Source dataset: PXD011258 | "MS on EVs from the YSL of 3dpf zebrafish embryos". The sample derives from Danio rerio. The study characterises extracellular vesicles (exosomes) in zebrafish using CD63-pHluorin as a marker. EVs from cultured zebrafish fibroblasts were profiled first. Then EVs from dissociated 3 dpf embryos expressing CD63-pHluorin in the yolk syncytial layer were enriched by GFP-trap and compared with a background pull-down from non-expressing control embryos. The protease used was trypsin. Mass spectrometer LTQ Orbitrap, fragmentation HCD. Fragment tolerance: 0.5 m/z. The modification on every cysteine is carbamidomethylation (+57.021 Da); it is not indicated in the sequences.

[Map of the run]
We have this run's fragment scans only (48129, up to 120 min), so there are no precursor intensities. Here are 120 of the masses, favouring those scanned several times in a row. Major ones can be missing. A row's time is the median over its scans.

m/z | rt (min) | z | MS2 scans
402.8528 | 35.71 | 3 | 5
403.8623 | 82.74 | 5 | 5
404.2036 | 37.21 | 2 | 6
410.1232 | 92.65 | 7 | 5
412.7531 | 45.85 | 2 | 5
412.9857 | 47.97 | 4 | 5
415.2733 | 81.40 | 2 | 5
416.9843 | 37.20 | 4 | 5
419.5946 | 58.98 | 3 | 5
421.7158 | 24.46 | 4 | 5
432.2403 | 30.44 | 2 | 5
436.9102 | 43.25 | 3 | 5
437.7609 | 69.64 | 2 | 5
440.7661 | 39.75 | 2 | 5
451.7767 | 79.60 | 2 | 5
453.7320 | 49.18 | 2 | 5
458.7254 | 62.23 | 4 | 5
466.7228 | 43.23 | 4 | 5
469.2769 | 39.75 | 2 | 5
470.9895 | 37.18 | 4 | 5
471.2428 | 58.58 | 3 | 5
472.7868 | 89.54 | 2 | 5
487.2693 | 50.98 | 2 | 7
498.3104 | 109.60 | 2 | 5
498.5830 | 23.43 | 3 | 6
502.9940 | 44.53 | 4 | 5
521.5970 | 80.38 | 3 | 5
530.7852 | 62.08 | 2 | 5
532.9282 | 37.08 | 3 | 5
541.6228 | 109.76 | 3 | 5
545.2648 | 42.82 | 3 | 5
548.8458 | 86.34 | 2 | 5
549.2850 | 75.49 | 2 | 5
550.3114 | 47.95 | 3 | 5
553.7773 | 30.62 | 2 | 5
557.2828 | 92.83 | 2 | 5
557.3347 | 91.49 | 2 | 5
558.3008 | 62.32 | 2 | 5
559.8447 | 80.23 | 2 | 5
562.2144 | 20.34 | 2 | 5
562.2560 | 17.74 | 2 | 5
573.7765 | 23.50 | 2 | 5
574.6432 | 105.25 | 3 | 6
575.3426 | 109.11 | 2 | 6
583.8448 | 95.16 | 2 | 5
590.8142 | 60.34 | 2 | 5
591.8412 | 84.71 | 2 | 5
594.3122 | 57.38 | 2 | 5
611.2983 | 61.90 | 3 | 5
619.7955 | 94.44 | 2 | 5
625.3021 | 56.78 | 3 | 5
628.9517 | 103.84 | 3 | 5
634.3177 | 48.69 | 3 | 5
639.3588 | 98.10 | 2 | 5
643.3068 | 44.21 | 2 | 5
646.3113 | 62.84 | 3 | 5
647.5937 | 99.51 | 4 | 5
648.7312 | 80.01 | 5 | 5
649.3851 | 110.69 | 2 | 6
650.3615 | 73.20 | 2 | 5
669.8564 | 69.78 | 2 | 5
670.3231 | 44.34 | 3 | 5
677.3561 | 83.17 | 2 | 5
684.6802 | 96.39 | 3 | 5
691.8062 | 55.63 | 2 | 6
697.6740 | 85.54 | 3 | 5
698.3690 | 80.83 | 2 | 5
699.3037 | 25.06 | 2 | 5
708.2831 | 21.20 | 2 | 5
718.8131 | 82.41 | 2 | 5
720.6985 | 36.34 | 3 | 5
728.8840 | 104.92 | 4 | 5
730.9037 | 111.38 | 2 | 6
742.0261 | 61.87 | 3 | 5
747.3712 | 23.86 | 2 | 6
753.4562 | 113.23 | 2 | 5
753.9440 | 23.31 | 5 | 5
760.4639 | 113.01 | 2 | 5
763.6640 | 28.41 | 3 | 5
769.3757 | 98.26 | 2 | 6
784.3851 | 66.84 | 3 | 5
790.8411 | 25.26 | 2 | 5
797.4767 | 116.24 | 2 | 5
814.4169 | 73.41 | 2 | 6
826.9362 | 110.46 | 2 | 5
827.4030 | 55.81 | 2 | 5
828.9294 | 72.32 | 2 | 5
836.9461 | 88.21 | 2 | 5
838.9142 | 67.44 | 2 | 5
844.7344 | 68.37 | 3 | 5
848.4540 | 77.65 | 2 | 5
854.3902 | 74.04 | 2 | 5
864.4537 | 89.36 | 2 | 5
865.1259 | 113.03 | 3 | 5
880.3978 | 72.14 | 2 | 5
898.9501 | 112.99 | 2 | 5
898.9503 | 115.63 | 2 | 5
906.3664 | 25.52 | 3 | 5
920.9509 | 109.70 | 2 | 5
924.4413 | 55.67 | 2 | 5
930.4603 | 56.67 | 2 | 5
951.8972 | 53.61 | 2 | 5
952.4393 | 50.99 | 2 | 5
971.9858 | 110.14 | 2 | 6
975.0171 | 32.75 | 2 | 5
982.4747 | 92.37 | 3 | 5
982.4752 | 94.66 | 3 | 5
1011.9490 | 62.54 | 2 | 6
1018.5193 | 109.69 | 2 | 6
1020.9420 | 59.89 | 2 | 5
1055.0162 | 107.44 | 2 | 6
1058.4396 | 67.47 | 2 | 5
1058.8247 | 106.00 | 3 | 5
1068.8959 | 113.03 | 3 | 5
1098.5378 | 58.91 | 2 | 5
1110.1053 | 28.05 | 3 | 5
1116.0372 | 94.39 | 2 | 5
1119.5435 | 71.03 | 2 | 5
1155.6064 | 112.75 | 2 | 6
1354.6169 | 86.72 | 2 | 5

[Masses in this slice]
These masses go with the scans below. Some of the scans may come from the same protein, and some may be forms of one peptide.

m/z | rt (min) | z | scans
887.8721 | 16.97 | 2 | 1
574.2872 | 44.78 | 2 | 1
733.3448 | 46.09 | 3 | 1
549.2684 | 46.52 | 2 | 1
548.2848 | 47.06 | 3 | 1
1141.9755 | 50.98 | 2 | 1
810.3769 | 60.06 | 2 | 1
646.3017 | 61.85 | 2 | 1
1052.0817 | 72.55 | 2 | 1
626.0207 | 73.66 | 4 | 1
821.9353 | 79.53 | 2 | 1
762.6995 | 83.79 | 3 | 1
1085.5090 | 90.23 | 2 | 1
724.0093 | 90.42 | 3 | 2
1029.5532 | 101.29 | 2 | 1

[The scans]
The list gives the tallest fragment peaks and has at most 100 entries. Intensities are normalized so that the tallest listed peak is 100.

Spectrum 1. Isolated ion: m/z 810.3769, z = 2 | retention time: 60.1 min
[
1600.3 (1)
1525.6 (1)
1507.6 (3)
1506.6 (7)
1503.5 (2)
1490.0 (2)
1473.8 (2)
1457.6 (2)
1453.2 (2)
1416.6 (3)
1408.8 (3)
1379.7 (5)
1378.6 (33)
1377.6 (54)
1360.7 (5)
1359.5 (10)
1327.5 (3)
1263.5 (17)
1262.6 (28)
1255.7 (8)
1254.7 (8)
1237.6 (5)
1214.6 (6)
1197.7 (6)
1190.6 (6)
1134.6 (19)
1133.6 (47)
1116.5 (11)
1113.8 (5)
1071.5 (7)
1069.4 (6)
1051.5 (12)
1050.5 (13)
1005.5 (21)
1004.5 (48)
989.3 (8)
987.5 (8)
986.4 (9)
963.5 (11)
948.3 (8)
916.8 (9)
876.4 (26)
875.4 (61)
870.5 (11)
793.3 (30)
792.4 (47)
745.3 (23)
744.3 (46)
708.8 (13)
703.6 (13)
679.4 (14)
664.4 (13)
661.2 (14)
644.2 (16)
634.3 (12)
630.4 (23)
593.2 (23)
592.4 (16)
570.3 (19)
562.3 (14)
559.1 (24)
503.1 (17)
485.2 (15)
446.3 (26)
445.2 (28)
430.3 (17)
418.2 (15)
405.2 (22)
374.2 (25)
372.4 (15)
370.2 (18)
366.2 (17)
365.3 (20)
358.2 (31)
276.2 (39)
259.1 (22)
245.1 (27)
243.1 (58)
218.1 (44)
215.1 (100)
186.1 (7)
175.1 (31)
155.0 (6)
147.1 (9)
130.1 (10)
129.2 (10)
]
Match: LEDEEEMNAELVAK
Conf.: confident
Marked peaks: 129.2 -> y1-18, 130.1 -> y1-17, 147.1 -> y1, 215.1 -> a2, 218.1 -> y2, 243.1 -> b2, 358.2 -> b3, 430.3 -> y4, 630.4 -> y6, 744.3 -> y7, 745.3 -> b6, 875.4 -> y8, 986.4 -> y9-18, 1004.5 -> y9, 1005.5 -> y9 M+1, 1116.5 -> y10-17, 1133.6 -> y10, 1134.6 -> y10 M+1, 1190.6 -> b10, 1262.6 -> y11, 1263.5 -> y11 M+1, 1359.5 -> y12-18, 1377.6 -> y12, 1378.6 -> y12 M+1, 1506.6 -> y13, 1507.6 -> y13 M+1

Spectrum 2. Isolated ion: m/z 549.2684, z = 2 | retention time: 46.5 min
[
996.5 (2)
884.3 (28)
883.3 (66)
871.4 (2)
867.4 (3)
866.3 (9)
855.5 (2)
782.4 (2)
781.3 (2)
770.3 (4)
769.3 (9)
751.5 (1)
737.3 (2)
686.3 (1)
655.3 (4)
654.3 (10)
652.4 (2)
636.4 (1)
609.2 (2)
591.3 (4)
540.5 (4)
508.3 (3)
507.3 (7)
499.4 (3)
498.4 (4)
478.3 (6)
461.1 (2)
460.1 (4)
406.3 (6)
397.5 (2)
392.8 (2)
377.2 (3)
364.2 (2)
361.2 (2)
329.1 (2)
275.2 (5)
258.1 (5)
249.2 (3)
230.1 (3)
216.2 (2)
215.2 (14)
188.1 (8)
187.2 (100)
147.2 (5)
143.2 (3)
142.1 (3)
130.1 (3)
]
Match: TINDFTMQK
Conf.: confident
Marked peaks: 130.1 -> y1-17, 147.2 -> y1, 187.2 -> a2, 215.2 -> b2, 258.1 -> y2-17, 275.2 -> y2, 329.1 -> b3, 406.3 -> y3, 507.3 -> y4, 508.3 -> y4 M+1, 591.3 -> b5, 636.4 -> y5-18, 654.3 -> y5, 655.3 -> y5 M+1, 769.3 -> y6, 770.3 -> y6 M+1, 866.3 -> y7-17, 867.4 -> y7-17 M+1, 883.3 -> y7, 884.3 -> y7 M+1, 996.5 -> y8

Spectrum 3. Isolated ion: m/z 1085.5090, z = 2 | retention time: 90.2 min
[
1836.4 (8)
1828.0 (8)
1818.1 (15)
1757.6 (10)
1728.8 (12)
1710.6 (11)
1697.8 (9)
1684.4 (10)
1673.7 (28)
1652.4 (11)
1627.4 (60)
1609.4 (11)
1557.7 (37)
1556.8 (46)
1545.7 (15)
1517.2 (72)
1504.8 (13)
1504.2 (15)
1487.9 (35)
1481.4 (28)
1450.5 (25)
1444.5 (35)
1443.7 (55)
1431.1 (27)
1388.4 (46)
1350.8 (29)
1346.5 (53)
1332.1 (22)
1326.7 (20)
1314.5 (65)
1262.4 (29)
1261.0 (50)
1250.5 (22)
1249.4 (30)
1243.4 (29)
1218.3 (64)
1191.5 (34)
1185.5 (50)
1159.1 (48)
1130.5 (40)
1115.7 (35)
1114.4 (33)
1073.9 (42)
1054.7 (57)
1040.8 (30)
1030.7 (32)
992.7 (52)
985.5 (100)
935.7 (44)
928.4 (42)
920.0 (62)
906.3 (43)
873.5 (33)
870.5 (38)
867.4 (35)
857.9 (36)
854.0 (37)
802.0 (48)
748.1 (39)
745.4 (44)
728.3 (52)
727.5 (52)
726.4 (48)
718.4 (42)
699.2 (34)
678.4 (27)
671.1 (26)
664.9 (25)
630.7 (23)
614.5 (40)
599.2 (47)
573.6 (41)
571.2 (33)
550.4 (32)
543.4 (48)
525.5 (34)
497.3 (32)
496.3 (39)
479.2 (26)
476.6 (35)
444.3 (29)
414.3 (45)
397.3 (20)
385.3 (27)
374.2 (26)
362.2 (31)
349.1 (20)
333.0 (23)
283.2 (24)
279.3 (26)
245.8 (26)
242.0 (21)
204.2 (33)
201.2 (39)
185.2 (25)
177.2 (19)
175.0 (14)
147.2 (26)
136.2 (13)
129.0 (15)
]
Match: AEIQTALEEAEGSLEHEEGK
Conf.: confident
Marked peaks: 129.0 -> y1-18, 147.2 -> y1, 201.2 -> b2, 204.2 -> y2, 333.0 -> y3, 444.3 -> y4-18, 543.4 -> b5, 599.2 -> y5, 614.5 -> b6, 727.5 -> b7, 728.3 -> y6, 928.4 -> y8, 985.5 -> y9 or b9, 1114.4 -> y10, 1185.5 -> y11, 1314.5 -> y12, 1443.7 -> y13, 1444.5 -> y13 M+1, 1556.8 -> y14, 1557.7 -> y14 M+1, 1728.8 -> y16

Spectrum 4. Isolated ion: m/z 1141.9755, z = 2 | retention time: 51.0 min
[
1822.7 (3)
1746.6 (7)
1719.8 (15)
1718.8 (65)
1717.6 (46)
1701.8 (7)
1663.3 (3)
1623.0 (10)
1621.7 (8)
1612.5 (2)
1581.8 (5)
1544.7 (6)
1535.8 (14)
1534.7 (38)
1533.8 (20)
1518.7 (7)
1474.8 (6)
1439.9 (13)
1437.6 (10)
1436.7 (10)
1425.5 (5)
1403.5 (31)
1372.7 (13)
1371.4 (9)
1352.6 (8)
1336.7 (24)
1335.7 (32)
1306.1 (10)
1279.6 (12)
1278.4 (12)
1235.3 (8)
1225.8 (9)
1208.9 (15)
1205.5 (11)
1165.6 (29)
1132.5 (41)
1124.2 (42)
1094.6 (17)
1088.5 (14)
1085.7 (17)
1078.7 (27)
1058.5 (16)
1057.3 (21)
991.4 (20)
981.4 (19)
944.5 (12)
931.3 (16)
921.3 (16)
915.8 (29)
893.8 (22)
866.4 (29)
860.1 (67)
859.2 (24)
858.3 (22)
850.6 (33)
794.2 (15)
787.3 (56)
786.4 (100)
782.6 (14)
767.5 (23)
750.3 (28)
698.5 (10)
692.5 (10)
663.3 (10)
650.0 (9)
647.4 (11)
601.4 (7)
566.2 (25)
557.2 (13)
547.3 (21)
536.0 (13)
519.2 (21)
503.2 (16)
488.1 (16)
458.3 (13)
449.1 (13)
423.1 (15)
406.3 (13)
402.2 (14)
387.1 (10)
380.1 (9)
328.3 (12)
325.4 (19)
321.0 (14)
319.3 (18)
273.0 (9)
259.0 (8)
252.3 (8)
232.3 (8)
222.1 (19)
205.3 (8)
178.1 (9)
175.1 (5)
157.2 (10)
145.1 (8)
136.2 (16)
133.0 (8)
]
Match: SGTCCPSPTGLANDECGSISGR
Conf.: confident
Marked peaks: 145.1 -> b2, 157.2 -> y1-18, 175.1 -> y1, 232.3 -> y2, 319.3 -> y3, 406.3 -> b4, 519.2 -> y5, 566.2 -> b5, 663.3 -> b6, 750.3 -> b7, 767.5 -> y15^2+, 850.6 -> y17-18^2+, 1094.6 -> y10, 1165.6 -> y11, 1278.4 -> y12, 1335.7 -> y13, 1336.7 -> y13 M+1, 1436.7 -> y14, 1437.6 -> y14 M+1, 1533.8 -> y15, 1717.6 -> y17, 1746.6 -> b17-18

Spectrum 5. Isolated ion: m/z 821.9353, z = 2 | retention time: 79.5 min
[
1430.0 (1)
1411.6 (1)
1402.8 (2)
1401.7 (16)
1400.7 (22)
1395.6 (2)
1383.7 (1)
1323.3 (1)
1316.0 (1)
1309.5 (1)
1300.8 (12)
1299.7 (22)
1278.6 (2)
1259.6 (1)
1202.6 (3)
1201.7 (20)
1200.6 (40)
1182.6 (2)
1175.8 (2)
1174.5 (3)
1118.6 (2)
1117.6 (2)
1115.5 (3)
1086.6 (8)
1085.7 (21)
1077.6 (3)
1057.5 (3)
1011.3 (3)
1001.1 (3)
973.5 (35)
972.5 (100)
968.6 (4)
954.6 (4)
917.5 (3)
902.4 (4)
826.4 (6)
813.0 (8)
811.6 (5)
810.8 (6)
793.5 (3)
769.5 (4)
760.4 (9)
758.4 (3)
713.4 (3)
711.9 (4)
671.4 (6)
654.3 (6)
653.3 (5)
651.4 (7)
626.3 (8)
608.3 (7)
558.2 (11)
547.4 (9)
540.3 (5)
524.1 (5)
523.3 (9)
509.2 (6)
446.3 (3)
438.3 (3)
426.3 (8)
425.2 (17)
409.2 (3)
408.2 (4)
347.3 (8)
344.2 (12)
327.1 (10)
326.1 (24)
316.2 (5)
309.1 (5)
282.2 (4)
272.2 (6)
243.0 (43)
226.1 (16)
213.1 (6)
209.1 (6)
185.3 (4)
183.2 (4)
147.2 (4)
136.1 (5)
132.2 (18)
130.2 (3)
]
Match: NQTVDIPDNVTVSLK
Conf.: confident
Marked peaks: 130.2 -> y1-17, 147.2 -> y1, 226.1 -> b2-17, 243.0 -> b2, 316.2 -> a3, 326.1 -> b3-18, 344.2 -> b3, 347.3 -> y3, 425.2 -> b4-18, 438.3 -> y8^2+, 446.3 -> y4, 540.3 -> b5-18, 547.4 -> y5, 558.2 -> b5, 653.3 -> b6-18, 654.3 -> b6-17, 671.4 -> b6, 760.4 -> y7, 813.0 -> prec-18^2+, 954.6 -> y9-18, 972.5 -> y9, 973.5 -> y9 M+1, 1085.7 -> y10, 1086.6 -> y10 M+1, 1182.6 -> y11-18, 1200.6 -> y11, 1201.7 -> y11 M+1, 1278.6 -> b12-18, 1299.7 -> y12, 1300.8 -> y12 M+1, 1400.7 -> y13, 1401.7 -> y13 M+1

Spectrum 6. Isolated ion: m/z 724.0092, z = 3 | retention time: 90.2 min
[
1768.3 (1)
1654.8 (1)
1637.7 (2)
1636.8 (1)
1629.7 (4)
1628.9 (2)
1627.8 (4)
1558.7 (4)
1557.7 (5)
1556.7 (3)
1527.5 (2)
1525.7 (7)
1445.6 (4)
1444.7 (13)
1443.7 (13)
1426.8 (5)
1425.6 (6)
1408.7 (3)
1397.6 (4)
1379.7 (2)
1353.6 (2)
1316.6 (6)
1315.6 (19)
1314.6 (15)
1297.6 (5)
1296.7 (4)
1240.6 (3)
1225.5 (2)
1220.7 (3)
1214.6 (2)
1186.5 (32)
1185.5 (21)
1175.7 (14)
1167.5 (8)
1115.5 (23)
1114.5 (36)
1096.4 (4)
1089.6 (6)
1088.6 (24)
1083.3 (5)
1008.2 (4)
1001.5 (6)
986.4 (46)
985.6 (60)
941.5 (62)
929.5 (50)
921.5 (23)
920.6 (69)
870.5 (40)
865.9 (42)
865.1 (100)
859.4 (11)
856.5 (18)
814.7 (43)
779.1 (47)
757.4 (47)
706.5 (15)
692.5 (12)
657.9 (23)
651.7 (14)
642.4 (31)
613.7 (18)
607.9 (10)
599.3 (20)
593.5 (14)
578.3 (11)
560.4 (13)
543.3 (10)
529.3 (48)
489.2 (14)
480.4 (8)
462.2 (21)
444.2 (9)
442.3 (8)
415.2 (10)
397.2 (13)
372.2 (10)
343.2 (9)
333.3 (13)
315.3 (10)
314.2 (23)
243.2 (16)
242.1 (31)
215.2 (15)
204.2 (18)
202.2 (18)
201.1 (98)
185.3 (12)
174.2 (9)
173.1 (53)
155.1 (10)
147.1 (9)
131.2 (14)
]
Same neutral mass as scan 3, at another charge and at about the same time. Shared peaks include scan 3's y1, y2, y3, y5, y10, y12, y13 and y14.
Match: AEIQTALEEAEGSLEHEEGK
Conf.: confident
Marked peaks: 147.1 -> y1, 173.1 -> a2, 201.1 -> b2, 204.2 -> y2, 314.2 -> b3, 333.3 -> y3, 372.2 -> y10^3+, 442.3 -> b4, 444.2 -> y4-18, 462.2 -> y4, 543.3 -> b5, 593.5 -> b11^2+ or y11^2+, 599.3 -> y5, 657.9 -> y12^2+, 779.1 -> y14^2+, 814.7 -> y15^2+, 856.5 -> b8, 865.1 -> y16^2+, 1114.5 -> y10, 1115.5 -> y10 M+1, 1167.5 -> y11-18 or b11-18, 1185.5 -> y11 or b11, 1214.6 -> a12, 1225.5 -> b12-17, 1297.6 -> y12-17, 1314.6 -> y12, 1443.7 -> y13, 1444.7 -> y13 M+1, 1556.7 -> y14, 1627.8 -> y15, 1628.9 -> y15 M+1

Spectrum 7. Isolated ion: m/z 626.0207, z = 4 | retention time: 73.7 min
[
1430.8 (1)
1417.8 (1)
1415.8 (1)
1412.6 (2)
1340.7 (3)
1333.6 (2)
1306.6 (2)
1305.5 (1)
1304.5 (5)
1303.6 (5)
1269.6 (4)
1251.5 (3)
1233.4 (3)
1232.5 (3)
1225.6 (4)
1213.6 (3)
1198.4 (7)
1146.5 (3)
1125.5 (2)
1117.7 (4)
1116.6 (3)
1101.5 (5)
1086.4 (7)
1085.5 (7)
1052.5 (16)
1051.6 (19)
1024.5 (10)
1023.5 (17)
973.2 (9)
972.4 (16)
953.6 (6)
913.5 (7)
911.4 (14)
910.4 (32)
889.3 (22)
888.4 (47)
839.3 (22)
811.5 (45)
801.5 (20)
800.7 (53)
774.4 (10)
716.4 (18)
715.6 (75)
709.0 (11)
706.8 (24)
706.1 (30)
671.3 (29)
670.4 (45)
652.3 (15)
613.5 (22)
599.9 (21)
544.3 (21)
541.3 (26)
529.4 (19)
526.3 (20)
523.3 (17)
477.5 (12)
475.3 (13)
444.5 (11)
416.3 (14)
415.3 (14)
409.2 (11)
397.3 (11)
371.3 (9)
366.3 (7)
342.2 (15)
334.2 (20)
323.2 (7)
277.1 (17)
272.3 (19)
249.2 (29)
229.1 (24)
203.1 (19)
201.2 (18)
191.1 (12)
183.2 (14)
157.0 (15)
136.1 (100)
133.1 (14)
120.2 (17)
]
Match: SDCPHSQCLFAFYGGETPYHK
Conf.: confident
Marked peaks: 120.2 -> immonium F, 136.1 -> immonium Y, 203.1 -> b2, 323.2 -> y5^2+, 416.3 -> y7^2+, 526.3 -> y4-18 or y9^2+, 544.3 -> y4, 599.9 -> y10^2+, 652.3 -> b11^2+, 709.0 -> y12^2+, 774.4 -> y6, 888.4 -> y8, 889.3 -> y8 M+1, 972.4 -> b8, 973.2 -> b8 M+1, 1051.6 -> y9, 1085.5 -> b9, 1232.5 -> b10, 1251.5 -> y11-18, 1269.6 -> y11, 1303.6 -> b11, 1304.5 -> b11 M+1

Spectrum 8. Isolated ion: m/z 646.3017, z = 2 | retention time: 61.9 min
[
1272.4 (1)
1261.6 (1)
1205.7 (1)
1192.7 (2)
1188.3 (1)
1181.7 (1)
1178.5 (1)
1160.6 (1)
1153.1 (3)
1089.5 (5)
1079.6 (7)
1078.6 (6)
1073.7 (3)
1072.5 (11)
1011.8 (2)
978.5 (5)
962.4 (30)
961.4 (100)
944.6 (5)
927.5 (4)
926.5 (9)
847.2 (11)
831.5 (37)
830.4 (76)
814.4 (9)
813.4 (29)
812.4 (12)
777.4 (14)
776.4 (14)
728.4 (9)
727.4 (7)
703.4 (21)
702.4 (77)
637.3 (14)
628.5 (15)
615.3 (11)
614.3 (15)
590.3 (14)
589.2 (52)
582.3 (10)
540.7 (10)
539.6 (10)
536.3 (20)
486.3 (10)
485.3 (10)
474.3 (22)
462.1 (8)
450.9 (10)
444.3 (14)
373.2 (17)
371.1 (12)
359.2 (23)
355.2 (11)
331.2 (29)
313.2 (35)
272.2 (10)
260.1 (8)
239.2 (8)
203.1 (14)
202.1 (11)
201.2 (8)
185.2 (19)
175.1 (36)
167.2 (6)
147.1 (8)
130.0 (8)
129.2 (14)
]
Match: DSQMQLDDALR
Conf.: confident
Marked peaks: 175.1 -> y1 or a2, 185.2 -> b2-18, 203.1 -> b2, 313.2 -> b3-18, 331.2 -> b3, 359.2 -> y3, 444.3 -> b4-18, 462.1 -> b4, 474.3 -> y4, 589.2 -> y5, 637.3 -> prec-18^2+, 702.4 -> y6, 812.4 -> y7-18, 813.4 -> y7-17, 814.4 -> y7-17 M+1, 830.4 -> y7, 831.5 -> y7 M+1, 944.6 -> y8-17, 961.4 -> y8, 962.4 -> y8 M+1, 1072.5 -> y9-17

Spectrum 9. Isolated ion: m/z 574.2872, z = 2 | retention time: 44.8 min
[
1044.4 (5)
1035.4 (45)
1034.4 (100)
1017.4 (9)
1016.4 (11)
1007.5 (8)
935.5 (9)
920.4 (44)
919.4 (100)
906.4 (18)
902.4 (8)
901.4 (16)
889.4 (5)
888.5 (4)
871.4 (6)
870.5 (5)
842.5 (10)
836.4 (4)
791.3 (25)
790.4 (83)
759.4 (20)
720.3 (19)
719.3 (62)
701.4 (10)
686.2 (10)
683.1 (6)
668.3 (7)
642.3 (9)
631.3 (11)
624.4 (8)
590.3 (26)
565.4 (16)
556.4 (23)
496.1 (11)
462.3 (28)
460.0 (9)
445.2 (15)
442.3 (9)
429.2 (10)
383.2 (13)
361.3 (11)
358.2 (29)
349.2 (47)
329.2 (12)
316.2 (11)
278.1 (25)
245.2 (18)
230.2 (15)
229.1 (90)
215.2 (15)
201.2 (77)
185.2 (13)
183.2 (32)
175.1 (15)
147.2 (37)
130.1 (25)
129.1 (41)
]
Match: LDEAEQIAMK
Conf.: confident
Marked peaks: 129.1 -> y1-18, 147.2 -> y1, 201.2 -> a2, 229.1 -> b2, 278.1 -> y2, 349.2 -> y3, 358.2 -> b3, 429.2 -> b4, 445.2 -> y4-17, 462.3 -> y4, 565.4 -> prec-18^2+, 590.3 -> y5, 668.3 -> b6-18, 686.2 -> b6, 719.3 -> y6, 720.3 -> y6 M+1, 790.4 -> y7, 791.3 -> y7 M+1, 870.5 -> b8, 901.4 -> y8-18, 919.4 -> y8, 920.4 -> y8 M+1, 1016.4 -> y9-18, 1034.4 -> y9, 1035.4 -> y9 M+1

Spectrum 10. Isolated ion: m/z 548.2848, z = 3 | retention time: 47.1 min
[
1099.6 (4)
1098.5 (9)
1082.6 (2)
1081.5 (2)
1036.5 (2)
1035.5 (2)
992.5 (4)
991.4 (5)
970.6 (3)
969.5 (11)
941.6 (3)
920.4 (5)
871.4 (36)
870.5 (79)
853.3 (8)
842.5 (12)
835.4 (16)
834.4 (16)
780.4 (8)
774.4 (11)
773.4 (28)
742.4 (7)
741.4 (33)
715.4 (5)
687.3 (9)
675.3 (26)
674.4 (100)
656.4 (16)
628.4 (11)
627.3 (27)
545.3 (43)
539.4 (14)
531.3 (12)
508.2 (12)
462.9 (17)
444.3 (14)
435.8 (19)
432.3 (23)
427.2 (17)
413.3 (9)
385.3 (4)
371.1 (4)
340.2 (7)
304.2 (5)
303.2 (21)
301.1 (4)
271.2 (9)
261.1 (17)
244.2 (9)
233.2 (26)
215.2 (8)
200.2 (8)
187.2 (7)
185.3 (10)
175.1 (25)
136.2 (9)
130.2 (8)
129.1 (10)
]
Match: VRELENEVELEQR
Conf.: confident
Marked peaks: 175.1 -> y1, 303.2 -> y2, 371.1 -> b6^2+, 385.3 -> b3, 432.3 -> y3, 435.8 -> b7^2+, 545.3 -> y4, 627.3 -> b5, 628.4 -> b5 M+1, 656.4 -> y5-18, 674.4 -> y5, 675.3 -> y5 M+1, 741.4 -> b6, 742.4 -> b6 M+1, 773.4 -> y6, 774.4 -> y6 M+1, 853.3 -> b7-17, 870.5 -> b7, 871.4 -> b7 M+1, 969.5 -> b8, 970.6 -> b8 M+1, 1081.5 -> b9-17, 1098.5 -> b9, 1099.6 -> b9 M+1

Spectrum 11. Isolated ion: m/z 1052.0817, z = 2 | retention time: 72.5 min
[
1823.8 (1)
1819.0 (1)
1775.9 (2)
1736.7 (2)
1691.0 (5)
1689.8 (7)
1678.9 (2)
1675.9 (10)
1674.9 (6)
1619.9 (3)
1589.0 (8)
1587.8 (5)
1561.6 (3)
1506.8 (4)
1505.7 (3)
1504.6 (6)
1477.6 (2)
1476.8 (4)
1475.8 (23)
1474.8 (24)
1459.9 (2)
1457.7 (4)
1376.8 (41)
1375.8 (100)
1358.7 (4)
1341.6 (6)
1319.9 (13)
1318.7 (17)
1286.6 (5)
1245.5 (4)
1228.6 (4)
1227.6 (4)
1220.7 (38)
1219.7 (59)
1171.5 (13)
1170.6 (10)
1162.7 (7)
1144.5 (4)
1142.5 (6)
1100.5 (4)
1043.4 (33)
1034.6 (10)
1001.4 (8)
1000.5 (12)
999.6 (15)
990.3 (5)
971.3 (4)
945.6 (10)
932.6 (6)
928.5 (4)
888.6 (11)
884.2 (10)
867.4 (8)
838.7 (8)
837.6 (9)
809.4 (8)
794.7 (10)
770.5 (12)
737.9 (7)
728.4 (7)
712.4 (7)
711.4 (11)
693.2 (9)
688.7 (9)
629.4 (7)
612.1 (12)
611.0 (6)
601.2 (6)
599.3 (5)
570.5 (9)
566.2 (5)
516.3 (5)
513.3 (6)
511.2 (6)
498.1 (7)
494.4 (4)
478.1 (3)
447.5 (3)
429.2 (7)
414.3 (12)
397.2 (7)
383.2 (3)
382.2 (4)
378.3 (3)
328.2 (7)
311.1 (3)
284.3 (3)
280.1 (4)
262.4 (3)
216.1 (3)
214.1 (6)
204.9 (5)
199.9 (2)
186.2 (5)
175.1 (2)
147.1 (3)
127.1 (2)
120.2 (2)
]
Match: VNNTSLVGVGYTQSLRPGIK
Conf.: confident
Marked peaks: 147.1 -> y1, 186.2 -> a2, 214.1 -> b2, 311.1 -> b3-17, 328.2 -> b3, 397.2 -> y4-17, 414.3 -> y4, 429.2 -> b4, 498.1 -> b5-18, 516.3 -> b5, 570.5 -> y5, 612.1 -> b6-17, 629.4 -> b6, 688.7 -> y13^2+, 711.4 -> b7-17, 728.4 -> b7, 737.9 -> y14^2+, 770.5 -> y7, 794.7 -> y15^2+, 867.4 -> b9-17, 888.6 -> y17^2+, 945.6 -> y18^2+, 999.6 -> y9, 1043.4 -> prec-18^2+, 1162.7 -> y10, 1219.7 -> y11, 1220.7 -> y11 M+1, 1318.7 -> y12, 1319.9 -> y12 M+1, 1358.7 -> y13-17, 1375.8 -> y13, 1376.8 -> y13 M+1, 1474.8 -> y14, 1475.8 -> y14 M+1, 1587.8 -> y15, 1674.9 -> y16, 1689.8 -> b16, 1691.0 -> b16 M+1, 1775.9 -> y17

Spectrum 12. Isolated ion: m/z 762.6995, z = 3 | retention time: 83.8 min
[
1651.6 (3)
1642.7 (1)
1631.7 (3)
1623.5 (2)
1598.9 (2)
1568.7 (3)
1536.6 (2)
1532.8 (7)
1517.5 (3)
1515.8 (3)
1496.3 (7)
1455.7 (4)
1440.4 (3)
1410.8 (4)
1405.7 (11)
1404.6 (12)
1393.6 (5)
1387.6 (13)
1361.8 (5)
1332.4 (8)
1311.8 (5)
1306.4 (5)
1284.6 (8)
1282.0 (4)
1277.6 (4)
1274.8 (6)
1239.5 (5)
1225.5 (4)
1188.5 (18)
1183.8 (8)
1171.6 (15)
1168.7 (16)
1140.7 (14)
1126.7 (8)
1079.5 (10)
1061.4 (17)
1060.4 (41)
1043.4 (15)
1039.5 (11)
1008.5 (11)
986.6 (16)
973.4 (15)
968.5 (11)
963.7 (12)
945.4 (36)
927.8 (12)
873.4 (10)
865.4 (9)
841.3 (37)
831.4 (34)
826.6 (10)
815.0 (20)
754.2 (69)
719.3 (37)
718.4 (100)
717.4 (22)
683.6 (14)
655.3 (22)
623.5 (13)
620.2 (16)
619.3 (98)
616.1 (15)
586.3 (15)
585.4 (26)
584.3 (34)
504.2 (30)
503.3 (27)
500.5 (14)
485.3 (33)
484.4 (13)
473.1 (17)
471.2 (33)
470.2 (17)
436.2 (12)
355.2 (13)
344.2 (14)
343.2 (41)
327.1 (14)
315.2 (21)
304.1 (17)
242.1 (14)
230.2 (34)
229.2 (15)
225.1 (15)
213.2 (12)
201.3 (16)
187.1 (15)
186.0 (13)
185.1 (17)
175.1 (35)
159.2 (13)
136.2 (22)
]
Match: NDLQLAVQSEQDNLVDAEER
Conf.: confident
Marked peaks: 175.1 -> y1, 230.2 -> b2, 304.1 -> y2, 315.2 -> a3, 343.2 -> b3, 471.2 -> b4, 485.3 -> b9^2+, 504.2 -> y4, 584.3 -> b5, 619.3 -> y5, 620.2 -> y5 M+1, 655.3 -> b6, 718.4 -> y6, 719.3 -> y6 M+1, 831.4 -> y7, 865.4 -> b8-17, 927.8 -> b17^2+, 945.4 -> y8, 963.7 -> y17-18^2+, 1043.4 -> y9-17, 1060.4 -> y9, 1061.4 -> y9 M+1, 1171.6 -> y10-17, 1188.5 -> y10, 1387.6 -> y12-17, 1404.6 -> y12, 1405.7 -> y12 M+1, 1455.7 -> b13, 1532.8 -> y13, 1568.7 -> b14, 1631.7 -> y14

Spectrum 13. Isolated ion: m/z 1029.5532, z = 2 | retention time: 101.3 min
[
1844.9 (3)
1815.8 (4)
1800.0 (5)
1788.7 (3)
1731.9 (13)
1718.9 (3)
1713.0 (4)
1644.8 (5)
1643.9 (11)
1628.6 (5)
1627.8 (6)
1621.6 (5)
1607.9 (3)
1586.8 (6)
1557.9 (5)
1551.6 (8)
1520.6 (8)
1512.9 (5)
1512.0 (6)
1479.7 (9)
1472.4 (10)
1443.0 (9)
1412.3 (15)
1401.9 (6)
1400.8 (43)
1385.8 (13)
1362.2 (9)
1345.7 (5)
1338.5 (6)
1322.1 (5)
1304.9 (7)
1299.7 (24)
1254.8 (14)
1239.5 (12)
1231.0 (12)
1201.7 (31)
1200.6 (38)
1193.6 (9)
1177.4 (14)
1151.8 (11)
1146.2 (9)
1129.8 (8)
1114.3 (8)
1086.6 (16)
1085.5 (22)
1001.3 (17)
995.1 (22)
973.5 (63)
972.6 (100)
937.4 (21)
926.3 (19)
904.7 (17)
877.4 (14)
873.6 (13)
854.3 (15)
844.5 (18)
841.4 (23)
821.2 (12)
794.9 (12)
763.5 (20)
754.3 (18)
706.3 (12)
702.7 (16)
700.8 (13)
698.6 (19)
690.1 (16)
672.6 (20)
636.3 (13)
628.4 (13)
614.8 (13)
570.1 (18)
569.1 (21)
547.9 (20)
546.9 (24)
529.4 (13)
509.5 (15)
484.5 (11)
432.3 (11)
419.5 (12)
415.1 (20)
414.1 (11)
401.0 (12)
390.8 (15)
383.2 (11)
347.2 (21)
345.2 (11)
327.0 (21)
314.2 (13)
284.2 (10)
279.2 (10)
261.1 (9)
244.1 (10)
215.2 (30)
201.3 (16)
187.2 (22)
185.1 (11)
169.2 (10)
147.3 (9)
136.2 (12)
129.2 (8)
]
Relative to scan 5, this peptide measures about 415.24 Da heavier. Shared peaks include that scan's y1, y3, y9, y10, y11, y12 and y13.
Match: TILSN(deam)QTVDIPDNVTVSLK
Conf.: possible
Competing matches: TILSNQ(deam)TVDIPDNVTVSLK, possible
Marked peaks (top candidate): 129.2 -> y1-18, 147.3 -> y1, 187.2 -> a2, 215.2 -> b2, 347.2 -> y3, 415.1 -> b4, 628.4 -> y6-18, 700.8 -> y13^2+, 841.4 -> b8-17, 972.6 -> y9, 1085.5 -> y10, 1200.6 -> y11, 1201.7 -> y11 M+1, 1299.7 -> y12, 1400.8 -> y13, 1401.9 -> y13 M+1, 1643.9 -> y15, 1644.8 -> y15 M+1, 1713.0 -> y16-18

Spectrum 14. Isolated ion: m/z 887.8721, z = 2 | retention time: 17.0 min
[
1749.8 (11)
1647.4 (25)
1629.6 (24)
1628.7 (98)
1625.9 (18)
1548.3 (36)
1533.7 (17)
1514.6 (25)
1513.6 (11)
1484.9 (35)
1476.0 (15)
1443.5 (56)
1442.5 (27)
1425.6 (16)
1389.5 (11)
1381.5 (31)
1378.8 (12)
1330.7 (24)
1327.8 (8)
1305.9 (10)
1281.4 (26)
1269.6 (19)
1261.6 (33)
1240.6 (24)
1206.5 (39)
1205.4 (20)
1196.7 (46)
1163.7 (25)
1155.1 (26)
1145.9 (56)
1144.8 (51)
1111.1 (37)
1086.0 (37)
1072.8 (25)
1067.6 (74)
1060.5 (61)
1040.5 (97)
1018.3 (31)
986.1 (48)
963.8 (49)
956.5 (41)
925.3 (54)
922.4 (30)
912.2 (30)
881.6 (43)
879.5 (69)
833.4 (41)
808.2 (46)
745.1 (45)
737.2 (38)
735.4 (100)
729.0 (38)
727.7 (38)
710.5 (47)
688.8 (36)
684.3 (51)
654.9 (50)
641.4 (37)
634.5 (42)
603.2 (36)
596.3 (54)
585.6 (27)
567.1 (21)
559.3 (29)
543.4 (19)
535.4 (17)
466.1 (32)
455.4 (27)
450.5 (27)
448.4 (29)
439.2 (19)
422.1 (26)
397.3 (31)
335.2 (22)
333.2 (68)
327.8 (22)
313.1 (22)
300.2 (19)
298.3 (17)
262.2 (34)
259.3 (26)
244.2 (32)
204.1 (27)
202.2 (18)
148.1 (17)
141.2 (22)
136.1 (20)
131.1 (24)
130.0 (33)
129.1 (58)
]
Match: (pyro)-QREEQAEADGTEDADK
Conf.: probable
Marked peaks: 129.1 -> y1-18, 262.2 -> y2, 333.2 -> y3, 397.3 -> b3, 448.4 -> y4, 559.3 -> y5-18, 735.4 -> y7, 1040.5 -> b9, 1378.8 -> y13, 1425.6 -> b13-17, 1442.5 -> b13, 1513.6 -> b14, 1628.7 -> b15, 1629.6 -> b15 M+1

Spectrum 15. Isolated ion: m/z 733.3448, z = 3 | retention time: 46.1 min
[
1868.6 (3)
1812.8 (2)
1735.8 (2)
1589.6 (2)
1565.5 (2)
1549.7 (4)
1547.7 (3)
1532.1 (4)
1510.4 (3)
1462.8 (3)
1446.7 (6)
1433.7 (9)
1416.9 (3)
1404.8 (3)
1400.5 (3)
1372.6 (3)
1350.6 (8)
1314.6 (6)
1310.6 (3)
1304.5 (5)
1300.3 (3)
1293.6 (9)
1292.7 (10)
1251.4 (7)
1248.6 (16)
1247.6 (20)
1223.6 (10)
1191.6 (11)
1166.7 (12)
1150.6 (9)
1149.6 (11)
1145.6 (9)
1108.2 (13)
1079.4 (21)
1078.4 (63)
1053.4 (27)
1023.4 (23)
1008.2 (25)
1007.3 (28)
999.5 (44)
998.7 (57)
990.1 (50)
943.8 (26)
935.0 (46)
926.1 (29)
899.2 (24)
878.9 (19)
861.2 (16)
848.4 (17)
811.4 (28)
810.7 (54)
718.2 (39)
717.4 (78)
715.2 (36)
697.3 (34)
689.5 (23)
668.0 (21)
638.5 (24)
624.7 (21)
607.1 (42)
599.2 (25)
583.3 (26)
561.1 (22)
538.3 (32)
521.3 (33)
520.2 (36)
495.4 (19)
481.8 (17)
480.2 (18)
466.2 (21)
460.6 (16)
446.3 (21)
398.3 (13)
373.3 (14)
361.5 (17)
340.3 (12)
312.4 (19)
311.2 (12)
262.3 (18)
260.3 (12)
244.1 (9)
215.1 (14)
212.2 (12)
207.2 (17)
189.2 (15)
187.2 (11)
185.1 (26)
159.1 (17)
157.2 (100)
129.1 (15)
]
Match: ALQEAHQQTLDDLQSEEDK
Conf.: confident
Marked peaks: 129.1 -> y1-18, 157.2 -> a2, 185.1 -> b2, 244.1 -> y2-18, 262.3 -> y2, 495.4 -> b9-18^2+ or b5-18, 520.2 -> y4, 561.1 -> b10^2+, 607.1 -> y5, 717.4 -> y6-18, 718.2 -> y6-18 M+1, 848.4 -> y7, 878.9 -> y15^2+, 943.8 -> y16^2+, 1007.3 -> b9 or y17^2+, 1078.4 -> y9, 1079.4 -> y9 M+1, 1191.6 -> y10, 1292.7 -> y11, 1293.6 -> y11 M+1, 1350.6 -> b12, 1446.7 -> b13-17

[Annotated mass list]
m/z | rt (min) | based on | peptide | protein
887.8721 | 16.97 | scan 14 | (pyro)-QREEQAEADGTEDADK | smyhc1
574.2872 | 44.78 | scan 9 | LDEAEQIAMK | smyhc1
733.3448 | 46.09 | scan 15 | ALQEAHQQTLDDLQSEEDK | smyhc1
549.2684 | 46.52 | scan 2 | TINDFTMQK | smyhc1
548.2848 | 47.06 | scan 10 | VRELENEVELEQR | smyhc1
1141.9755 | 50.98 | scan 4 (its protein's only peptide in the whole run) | SGTCCPSPTGLANDECGSISGR | tyrp1b (rests on one peptide)
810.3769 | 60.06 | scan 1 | LEDEEEMNAELVAK | smyhc1
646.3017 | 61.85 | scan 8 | DSQMQLDDALR | smyhc1
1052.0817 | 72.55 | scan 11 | VNNTSLVGVGYTQSLRPGIK | vdac2
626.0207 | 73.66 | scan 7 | SDCPHSQCLFAFYGGETPYHK | slc44a2
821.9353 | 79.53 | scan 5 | NQTVDIPDNVTVSLK | rpl9
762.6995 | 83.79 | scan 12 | NDLQLAVQSEQDNLVDAEER | smyhc1
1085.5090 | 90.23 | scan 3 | AEIQTALEEAEGSLEHEEGK | smyhc1
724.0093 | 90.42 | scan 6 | AEIQTALEEAEGSLEHEEGK | smyhc1
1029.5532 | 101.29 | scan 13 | TILSN(deam)QTVDIPDNVTVSLK (site uncertain) | rpl9

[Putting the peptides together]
- Scans 1, 2, 3, 6, 8, 9, 10, 12, 14 and 15: 9 peptides of Slow myosin heavy chain 1 isoform X1 (smyhc1, A0ACD6B7H9). These scans cover residues 367-382, 887-906, 928-941, 1000-1018, 1271-1279, 1540-1559, 1654-1664, 1799-1808 and 1821-1833 of its 1938 residues.
- Scans 5 and 13: 2 peptides of Large ribosomal subunit protein uL6 (rpl9, Q6DRM3). These scans cover residues 3-21 of its 193 residues.